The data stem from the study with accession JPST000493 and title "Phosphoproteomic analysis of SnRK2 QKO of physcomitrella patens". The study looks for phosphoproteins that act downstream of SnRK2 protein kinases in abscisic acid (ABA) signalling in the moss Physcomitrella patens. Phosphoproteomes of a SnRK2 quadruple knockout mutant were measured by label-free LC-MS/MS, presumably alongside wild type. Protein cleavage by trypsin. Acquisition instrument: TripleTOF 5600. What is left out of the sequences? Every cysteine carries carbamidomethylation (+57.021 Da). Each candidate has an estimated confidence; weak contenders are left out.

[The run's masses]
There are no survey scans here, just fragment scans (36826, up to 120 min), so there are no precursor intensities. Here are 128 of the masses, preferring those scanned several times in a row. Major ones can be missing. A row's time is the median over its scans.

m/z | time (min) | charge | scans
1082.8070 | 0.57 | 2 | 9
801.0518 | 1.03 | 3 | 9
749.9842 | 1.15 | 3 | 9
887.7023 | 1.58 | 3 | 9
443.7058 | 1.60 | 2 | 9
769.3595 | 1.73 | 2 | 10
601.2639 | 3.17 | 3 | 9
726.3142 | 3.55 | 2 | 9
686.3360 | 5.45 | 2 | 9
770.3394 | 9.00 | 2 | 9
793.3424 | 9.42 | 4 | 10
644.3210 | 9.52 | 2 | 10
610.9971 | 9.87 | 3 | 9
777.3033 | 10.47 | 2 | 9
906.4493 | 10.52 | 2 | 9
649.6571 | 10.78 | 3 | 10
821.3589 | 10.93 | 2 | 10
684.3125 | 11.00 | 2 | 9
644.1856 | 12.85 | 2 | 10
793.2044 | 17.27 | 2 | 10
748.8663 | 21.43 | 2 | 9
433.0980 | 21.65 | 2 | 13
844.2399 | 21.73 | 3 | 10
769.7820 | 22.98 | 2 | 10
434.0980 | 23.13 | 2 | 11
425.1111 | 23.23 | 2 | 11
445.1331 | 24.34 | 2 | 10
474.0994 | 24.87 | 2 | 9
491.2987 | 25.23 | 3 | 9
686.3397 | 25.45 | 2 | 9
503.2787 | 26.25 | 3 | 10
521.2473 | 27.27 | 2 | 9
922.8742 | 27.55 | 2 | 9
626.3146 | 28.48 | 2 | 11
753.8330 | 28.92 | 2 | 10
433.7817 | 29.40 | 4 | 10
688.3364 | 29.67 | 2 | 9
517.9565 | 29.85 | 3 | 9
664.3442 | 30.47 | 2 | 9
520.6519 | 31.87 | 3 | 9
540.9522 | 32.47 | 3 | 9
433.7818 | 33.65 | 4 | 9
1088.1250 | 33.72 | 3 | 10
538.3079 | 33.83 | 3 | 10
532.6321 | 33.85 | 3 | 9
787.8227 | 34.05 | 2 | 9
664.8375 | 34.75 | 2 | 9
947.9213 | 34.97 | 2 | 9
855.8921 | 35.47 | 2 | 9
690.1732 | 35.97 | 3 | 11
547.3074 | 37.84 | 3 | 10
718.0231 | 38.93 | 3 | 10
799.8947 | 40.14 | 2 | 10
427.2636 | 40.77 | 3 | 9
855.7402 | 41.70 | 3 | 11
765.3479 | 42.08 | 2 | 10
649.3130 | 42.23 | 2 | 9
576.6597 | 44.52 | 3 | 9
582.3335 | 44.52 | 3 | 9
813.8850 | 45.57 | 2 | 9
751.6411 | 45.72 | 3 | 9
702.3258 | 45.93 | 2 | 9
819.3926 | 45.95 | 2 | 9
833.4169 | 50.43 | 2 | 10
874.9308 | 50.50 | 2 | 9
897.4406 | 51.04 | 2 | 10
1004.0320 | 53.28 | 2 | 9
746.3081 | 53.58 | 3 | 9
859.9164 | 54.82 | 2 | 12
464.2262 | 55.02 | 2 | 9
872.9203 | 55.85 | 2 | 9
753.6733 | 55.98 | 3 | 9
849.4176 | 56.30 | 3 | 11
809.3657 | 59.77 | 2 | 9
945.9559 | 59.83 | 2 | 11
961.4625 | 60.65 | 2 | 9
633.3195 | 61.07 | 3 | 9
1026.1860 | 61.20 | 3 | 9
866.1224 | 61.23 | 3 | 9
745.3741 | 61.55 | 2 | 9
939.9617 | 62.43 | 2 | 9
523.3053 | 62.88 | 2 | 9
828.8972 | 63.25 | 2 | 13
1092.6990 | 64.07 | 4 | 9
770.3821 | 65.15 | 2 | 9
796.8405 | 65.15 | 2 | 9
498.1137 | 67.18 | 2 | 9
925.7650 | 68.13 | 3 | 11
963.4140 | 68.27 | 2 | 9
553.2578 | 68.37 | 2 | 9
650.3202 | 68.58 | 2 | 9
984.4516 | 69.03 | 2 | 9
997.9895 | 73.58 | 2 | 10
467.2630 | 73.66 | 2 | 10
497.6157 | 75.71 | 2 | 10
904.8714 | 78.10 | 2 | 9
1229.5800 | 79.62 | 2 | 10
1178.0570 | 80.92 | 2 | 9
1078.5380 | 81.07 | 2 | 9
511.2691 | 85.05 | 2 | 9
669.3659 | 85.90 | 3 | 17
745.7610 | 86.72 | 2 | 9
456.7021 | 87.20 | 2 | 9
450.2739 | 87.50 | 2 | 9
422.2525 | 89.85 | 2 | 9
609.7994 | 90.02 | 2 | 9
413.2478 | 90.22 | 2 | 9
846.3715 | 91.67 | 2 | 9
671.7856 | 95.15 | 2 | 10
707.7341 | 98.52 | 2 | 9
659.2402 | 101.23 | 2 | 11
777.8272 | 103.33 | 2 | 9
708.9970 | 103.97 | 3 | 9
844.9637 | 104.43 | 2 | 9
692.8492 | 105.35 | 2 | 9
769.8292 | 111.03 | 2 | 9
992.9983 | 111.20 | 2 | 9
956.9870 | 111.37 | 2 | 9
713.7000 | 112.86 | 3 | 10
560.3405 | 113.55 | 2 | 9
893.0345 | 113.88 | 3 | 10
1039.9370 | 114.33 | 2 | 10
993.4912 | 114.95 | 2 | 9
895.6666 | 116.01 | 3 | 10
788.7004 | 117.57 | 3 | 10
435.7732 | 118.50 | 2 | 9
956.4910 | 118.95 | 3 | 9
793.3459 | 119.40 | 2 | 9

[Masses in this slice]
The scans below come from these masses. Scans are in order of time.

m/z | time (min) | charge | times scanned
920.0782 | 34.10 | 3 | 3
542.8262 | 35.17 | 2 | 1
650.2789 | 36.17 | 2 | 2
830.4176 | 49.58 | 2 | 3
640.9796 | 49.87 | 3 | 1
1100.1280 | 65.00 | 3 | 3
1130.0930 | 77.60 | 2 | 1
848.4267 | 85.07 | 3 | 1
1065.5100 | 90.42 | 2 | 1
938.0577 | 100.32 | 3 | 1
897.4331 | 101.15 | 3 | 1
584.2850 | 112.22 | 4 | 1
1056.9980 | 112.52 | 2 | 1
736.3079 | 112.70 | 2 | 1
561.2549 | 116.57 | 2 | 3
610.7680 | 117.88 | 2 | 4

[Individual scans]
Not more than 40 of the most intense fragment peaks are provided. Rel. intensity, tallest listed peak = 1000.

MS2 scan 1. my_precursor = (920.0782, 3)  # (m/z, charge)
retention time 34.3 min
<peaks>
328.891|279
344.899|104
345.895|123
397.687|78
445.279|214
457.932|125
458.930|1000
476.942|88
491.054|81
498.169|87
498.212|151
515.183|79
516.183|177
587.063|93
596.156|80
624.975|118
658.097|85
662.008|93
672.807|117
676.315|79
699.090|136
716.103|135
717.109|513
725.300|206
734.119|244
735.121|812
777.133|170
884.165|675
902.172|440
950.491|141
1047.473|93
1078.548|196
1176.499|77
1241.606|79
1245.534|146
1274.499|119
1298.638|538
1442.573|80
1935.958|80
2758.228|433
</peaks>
First choice: HAM(ox)AASAS(ph)PPQESVGYQNDYIAQVK, probability 0.80; else HAM(ox)AAS(ph)ASPPQESVGYQNDYIAQVK, probability 0.10
Positional isomers that this scan does not fully resolve.
Fragment matches for the first candidate:
445.279,y4+
498.212,b5+
725.300,b8-H3PO4+
950.491,y8+
1047.473,b11-H3PO4+
1078.548,y9+
1176.499,b12-H3PO4+
1241.606,y10+
1274.499,b12+
1298.638,y11+
1442.573,b14-H2O+
1935.958,y17+
2758.228,prec+

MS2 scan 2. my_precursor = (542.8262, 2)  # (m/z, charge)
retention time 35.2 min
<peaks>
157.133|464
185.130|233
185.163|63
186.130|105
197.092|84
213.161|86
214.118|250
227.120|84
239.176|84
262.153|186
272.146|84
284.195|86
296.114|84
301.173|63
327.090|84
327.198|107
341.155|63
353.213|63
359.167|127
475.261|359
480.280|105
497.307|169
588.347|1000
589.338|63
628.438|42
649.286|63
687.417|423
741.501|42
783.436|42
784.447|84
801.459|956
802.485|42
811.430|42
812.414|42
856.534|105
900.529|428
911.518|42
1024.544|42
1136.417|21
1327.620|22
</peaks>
First choice: ALVNVIVNSR, probability 0.99
Fragment matches:
157.133,a2+
185.130,b2+
185.163,internal-LV-CO
213.161,internal-LV
214.118,internal-VN
262.153,y2+
284.195,b3+
359.167,y3-NH3+
475.261,y4+
480.280,b5-NH3+
497.307,b5+
588.347,y5+
687.417,y6+
783.436,y7-H2O+
801.459,y7+
900.529,y8+

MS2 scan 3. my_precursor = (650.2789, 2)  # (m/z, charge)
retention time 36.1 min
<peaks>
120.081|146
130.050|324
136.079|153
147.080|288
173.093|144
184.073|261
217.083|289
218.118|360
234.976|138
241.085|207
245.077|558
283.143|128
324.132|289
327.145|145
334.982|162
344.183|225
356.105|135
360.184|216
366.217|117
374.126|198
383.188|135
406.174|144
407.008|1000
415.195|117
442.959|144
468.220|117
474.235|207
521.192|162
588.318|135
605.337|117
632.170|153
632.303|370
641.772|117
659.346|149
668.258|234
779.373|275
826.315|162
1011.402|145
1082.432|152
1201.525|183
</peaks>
First choice: DEEFFSANAAAQ, probability 0.99
Fragment matches:
120.081,imm(F)
130.050,y1-NH3+
217.083,a2+
245.077,b2+
356.105,b3-H2O+
360.184,y4+
374.126,b3+
474.235,y5+
521.192,b4+
632.303,y7+
641.772,prec-NH3++
668.258,b5+
779.373,y8+
826.315,b7+
1011.402,b9+
1082.432,b10+

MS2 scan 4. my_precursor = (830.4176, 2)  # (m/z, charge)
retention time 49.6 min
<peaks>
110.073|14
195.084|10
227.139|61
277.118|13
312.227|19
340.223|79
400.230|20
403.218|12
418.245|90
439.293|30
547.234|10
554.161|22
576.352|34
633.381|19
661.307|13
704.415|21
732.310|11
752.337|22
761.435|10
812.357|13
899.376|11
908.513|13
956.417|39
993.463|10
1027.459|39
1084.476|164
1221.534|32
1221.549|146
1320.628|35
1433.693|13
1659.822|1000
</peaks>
First choice: (ac)-AIIVHGAGFSTCTQR, probability 0.99
Fragment matches:
110.073,imm(H)
227.139,b2+
312.227,a3+
340.223,b3+
439.293,b4+
547.234,y4-NH3+
576.352,b5+
633.381,b6+
704.415,b7+
752.337,y6+
761.435,b8+
908.513,b9+
956.417,y8+
1027.459,y9+
1084.476,y10+
1221.549,y11+
1320.628,y12+
1433.693,y13+
1659.822,prec+

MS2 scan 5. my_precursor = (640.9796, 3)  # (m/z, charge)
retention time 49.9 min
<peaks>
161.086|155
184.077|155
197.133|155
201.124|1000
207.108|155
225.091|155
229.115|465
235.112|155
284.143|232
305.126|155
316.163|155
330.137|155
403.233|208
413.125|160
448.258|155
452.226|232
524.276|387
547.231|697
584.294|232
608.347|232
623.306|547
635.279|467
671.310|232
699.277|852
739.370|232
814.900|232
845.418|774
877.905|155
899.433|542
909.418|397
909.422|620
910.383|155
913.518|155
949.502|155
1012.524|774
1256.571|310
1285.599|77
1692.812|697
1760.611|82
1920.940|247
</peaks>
First choice: DLSLVHSM(ox)IPLGSCTM(ox)K, probability 0.90
Fragment matches:
201.124,a2+
229.115,b2+
635.279,y6-CH4SO+
699.277,y6+
845.418,y8-CH4SO+
899.433,b8+
909.418,y8+
1012.524,b9+
1256.571,y11+
1692.812,y15+

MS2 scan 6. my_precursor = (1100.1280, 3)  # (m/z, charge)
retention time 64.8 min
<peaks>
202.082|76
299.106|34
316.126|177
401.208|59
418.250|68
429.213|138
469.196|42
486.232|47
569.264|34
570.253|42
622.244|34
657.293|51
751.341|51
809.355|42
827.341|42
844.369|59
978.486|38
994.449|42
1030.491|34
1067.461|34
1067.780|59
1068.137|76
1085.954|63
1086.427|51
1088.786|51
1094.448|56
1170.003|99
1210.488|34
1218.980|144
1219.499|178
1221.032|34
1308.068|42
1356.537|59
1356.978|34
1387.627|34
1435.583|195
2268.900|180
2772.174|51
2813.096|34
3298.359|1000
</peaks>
First choice: SNNIGTSSTPAPYM(ox)EGNSDDVS(ph)LNFEHYR, probability 0.45; else SNNIGTSSTPAPYM(ox)EGNS(ph)DDVSLNFEHYR, probability 0.40
Positional isomers that this scan does not fully resolve.
Fragment matches for the first candidate:
202.082,b2+
316.126,b3+
429.213,b4+
469.196,b5-NH3+
486.232,b5+
569.264,b6-H2O+
570.253,b6-NH3+
657.293,b7-NH3+
751.341,y5+
844.369,b9-H2O+
978.486,y7+
1030.491,b11+
1067.461,prec-H3PO4+++
1085.954,y18-H3PO4++
1086.427,y17++
1094.448,prec-NH3+++
1170.003,y20-H3PO4++
1210.488,y20-NH3++
1218.980,y20++
1356.537,y23++
1435.583,y25++
2268.900,y18+
2772.174,y25-H3PO4+
2813.096,y24+
3298.359,prec+

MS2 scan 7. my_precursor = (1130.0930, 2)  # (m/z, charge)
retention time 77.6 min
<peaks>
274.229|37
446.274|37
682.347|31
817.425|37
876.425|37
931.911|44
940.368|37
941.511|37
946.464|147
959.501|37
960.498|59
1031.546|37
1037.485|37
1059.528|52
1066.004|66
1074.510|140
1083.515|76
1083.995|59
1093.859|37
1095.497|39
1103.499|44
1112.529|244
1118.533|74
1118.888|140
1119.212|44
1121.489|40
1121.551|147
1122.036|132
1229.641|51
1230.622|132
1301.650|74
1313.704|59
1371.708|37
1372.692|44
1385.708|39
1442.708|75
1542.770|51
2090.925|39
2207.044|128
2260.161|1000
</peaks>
First choice: STLTDSLVAAAGIIAQETAGDVR, probability 0.90
Fragment matches:
817.425,b8+
946.464,y9+
959.501,b10+
1059.528,y10+
1229.641,y12+
1313.704,b14+
1371.708,y14+

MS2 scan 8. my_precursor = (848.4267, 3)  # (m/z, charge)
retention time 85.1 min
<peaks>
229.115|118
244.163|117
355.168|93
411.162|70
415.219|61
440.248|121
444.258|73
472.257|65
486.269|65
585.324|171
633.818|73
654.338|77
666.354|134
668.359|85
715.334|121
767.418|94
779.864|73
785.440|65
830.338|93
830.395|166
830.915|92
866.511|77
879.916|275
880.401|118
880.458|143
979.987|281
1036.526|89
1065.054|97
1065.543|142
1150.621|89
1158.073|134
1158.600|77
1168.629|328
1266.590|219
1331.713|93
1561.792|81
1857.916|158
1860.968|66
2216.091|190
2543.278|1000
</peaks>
First choice: LDVSGLTVVTEYPTETATRVS(ph)PK, probability 0.95
Fragment matches:
229.115,b2+
244.163,y2+
411.162,y3+
415.219,b4+
585.324,b6+
633.818,y11++
666.354,y12-H3PO4++
668.359,b7-H2O+
715.334,y12++
767.418,b8-H2O+
779.864,y13++
785.440,b8+
830.395,y14++
830.915,y15-H3PO4++
866.511,b9-H2O+
879.916,y15++
880.458,y16-H3PO4++
979.987,y17++
1036.526,y18++
1158.073,y21++
1168.629,y11-H3PO4+
1266.590,y11+
1331.713,y12-H3PO4+
1561.792,y14-H3PO4+
1857.916,y16+
1860.968,y17-H3PO4+
2216.091,y20+
2543.278,prec+

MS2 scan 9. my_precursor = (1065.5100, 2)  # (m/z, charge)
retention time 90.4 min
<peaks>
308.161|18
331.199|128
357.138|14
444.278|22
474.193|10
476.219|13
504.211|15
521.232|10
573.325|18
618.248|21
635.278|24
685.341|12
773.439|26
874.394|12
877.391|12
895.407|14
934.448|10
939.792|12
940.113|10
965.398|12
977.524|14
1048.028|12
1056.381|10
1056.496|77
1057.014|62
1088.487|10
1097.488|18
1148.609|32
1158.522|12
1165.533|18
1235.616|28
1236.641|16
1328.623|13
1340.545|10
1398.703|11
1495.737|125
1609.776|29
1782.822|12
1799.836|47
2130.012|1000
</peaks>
First choice: QSTGFNPYSGNGFSLEIPSK, probability 0.99
Fragment matches:
331.199,y3+
357.138,b4-NH3+
444.278,y4+
504.211,b5-NH3+
521.232,b5+
573.325,y5+
618.248,b6-NH3+
635.278,b6+
773.439,y7+
877.391,b8-H2O+
895.407,b8+
965.398,b9-NH3+
977.524,y9+
1056.496,prec-H2O++
1057.014,prec-NH3++
1148.609,y11+
1235.616,y12+
1340.545,b13-NH3+
1398.703,y13+
1495.737,y14+
1609.776,y15+
1782.822,b17-NH3+
1799.836,b17+
2130.012,prec+

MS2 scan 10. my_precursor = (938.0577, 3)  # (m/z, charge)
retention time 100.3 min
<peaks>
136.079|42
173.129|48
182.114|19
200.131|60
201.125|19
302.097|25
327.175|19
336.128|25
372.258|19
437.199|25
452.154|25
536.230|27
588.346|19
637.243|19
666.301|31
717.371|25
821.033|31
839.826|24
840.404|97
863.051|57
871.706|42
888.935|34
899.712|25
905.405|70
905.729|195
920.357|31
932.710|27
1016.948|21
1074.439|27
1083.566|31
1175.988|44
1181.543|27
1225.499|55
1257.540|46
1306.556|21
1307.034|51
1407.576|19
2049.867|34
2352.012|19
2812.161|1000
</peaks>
First choice: SLYGDEGYGS(ph)RTDNNQEEESEKPK, probability 0.55; else SLYGDEGYGSRT(ph)DNNQEEESEKPK, probability 0.30
Positional isomers that this scan does not fully resolve.
Fragment matches for the first candidate:
173.129,a2+
201.125,b2+
372.258,y3+
536.230,b5+
666.301,y11++
717.371,y6+
1074.439,y18++
1175.988,y21-H3PO4++
1257.540,y22-H3PO4++

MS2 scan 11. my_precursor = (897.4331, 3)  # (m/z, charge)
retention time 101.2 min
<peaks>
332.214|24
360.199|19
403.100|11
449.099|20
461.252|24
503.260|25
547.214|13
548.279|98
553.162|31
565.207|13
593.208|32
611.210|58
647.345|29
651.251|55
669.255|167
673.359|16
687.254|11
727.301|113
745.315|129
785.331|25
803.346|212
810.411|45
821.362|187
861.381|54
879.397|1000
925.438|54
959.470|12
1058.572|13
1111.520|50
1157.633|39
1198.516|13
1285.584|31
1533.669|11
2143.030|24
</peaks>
First choice: FQGAVGLGTQVVTM(ox)SSWDYVSTGQR, probability 0.99
Fragment matches:
360.199,y3+
461.252,y4+
503.260,b5+
548.279,y5+
647.345,y6+
673.359,b7+
810.411,y7+
925.438,y8+
1058.572,b11+
1111.520,y9+
1157.633,b12+
1285.584,y11+
1533.669,y13+
2143.030,b20+

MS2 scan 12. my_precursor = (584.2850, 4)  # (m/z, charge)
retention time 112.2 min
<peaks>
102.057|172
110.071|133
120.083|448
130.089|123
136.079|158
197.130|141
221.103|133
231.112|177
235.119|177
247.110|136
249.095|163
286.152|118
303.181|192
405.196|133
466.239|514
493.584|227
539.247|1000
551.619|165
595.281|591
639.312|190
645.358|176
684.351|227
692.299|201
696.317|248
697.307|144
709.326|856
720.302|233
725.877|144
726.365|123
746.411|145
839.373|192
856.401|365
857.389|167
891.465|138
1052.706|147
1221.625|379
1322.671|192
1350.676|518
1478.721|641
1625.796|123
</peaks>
First choice: (pyro)-QHRPHIRPSEEQFNEYQR, probability 0.99
Fragment matches:
110.071,imm(H)
120.083,imm(F)
136.079,imm(Y)
221.103,a2+
235.119,internal-PH
249.095,b2+
286.152,y2-NH3+
303.181,y2+
405.196,b3+
466.239,y3+
493.584,b12+++
595.281,y4+
639.312,b5+
692.299,y5-NH3+
709.326,y5+
839.373,y6-NH3+
856.401,y6+
891.465,b7-NH3+
1221.625,b10+
1322.671,a11+
1350.676,b11+
1478.721,b12+
1625.796,b13+

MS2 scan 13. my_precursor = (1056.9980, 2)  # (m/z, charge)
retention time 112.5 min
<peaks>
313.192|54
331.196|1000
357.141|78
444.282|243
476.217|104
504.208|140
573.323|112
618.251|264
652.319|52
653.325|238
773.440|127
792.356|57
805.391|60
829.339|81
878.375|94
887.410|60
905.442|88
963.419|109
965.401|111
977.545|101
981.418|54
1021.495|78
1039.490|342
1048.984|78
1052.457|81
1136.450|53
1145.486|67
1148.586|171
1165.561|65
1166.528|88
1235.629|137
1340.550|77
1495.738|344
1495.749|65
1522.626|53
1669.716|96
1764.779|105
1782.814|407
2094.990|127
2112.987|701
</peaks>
Relative to scan 9, this peptide measures about 17.02 Da lighter. The peaks in common include that scan's y3+, y4+, y5+, y7+, y9+, y11+, y12+ and y14+. Moved by the same mass: scan 9's b5+ to 504.208, b6+ to 618.251, b8+ to 878.375, b17+ to 1782.814.
First choice: (pyro)-QSTGFNPYSGNGFSLEIPSK, probability 0.99
Fragment matches:
313.192,y3-H2O+
331.196,y3+
357.141,b4+
444.282,y4+
476.217,a5+
504.208,b5+
573.323,y5+
618.251,b6+
773.440,y7+
805.391,y15++
878.375,b8+
965.401,b9+
977.545,y9+
1136.450,b11+
1148.586,y11+
1235.629,y12+
1340.550,b13+
1495.738,y14+
1669.716,b16+
1764.779,b17-H2O+
1782.814,b17+
2112.987,prec+

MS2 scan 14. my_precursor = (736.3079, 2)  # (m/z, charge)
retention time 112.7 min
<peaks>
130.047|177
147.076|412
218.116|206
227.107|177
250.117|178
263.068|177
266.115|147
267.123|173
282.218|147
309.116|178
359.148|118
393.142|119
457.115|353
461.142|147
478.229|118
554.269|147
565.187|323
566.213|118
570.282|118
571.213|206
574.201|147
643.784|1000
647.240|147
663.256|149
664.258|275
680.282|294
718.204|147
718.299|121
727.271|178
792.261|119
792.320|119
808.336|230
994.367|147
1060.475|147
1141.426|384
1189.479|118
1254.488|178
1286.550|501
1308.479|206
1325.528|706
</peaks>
First choice: NYDGDVQSDM(ox)LAQ, probability 0.90
Fragment matches:
147.076,y1+
218.116,y2+
250.117,a2+
263.068,internal-DM(ox)
393.142,b3+
478.229,y4+
565.187,b5+
647.240,b6-NH3+
663.256,y6-NH3+
664.258,b6+
680.282,y6+
792.320,b7+
808.336,y7+
994.367,b9+
1141.426,b10+
1254.488,b11+
1308.479,b12-NH3+
1325.528,b12+

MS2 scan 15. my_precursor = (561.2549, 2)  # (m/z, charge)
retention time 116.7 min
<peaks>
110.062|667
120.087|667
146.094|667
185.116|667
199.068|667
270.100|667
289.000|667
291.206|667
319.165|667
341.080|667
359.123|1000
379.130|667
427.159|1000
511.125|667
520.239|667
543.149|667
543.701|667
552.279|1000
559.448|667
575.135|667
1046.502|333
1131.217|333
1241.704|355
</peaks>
First choice: unidentified

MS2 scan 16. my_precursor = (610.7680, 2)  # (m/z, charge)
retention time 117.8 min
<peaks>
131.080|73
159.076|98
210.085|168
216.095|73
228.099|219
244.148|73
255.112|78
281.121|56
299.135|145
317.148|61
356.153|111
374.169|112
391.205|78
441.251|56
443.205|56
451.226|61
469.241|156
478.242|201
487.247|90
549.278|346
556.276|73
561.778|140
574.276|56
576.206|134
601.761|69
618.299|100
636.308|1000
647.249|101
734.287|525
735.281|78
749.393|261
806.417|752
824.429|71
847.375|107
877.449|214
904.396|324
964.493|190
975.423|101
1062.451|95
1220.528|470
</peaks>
First choice: GTSAGLSASFS(ph)R, probability 0.95; else GTSAGLSAS(ph)FSR, probability 0.05
Positional isomers that this scan does not fully resolve.
Fragment matches for the first candidate:
131.080,a2+
159.076,b2+
216.095,internal-SAG
228.099,b3-H2O+
299.135,b4-H2O+
317.148,b4+
356.153,b5-H2O+
374.169,b5+
391.205,y3-H3PO4+
469.241,b6-H2O+
478.242,y4-H3PO4+
487.247,b6+
549.278,y5-H3PO4+
556.276,b7-H2O+
561.778,prec-H3PO4++
574.276,b7+
576.206,y4+
601.761,prec-H2O++
636.308,y6-H3PO4+
647.249,y5+
734.287,y6+
749.393,y7-H3PO4+
806.417,y8-H3PO4+
847.375,y7+
877.449,y9-H3PO4+
904.396,y8+
964.493,y10-H3PO4+
975.423,y9+
1062.451,y10+
1220.528,prec+

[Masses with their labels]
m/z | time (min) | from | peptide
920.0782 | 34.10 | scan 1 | HAM(ox)AASAS(ph)PPQESVGYQNDYIAQVK (site uncertain)
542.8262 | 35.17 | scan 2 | ALVNVIVNSR
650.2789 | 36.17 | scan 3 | DEEFFSANAAAQ
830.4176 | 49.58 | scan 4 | (ac)-AIIVHGAGFSTCTQR
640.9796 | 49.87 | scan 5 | DLSLVHSM(ox)IPLGSCTM(ox)K
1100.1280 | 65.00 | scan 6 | SNNIGTSSTPAPYM(ox)EGNSDDVS(ph)LNFEHYR (site uncertain)
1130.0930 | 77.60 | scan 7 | STLTDSLVAAAGIIAQETAGDVR
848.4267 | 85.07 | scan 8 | LDVSGLTVVTEYPTETATRVS(ph)PK
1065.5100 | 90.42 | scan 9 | QSTGFNPYSGNGFSLEIPSK
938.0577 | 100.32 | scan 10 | SLYGDEGYGS(ph)RTDNNQEEESEKPK (site uncertain)
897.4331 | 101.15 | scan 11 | FQGAVGLGTQVVTM(ox)SSWDYVSTGQR
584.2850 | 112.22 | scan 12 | (pyro)-QHRPHIRPSEEQFNEYQR
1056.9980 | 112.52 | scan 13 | (pyro)-QSTGFNPYSGNGFSLEIPSK
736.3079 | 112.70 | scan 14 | NYDGDVQSDM(ox)LAQ
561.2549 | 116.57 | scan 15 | not assigned
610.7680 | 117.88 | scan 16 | GTSAGLSASFS(ph)R (site uncertain)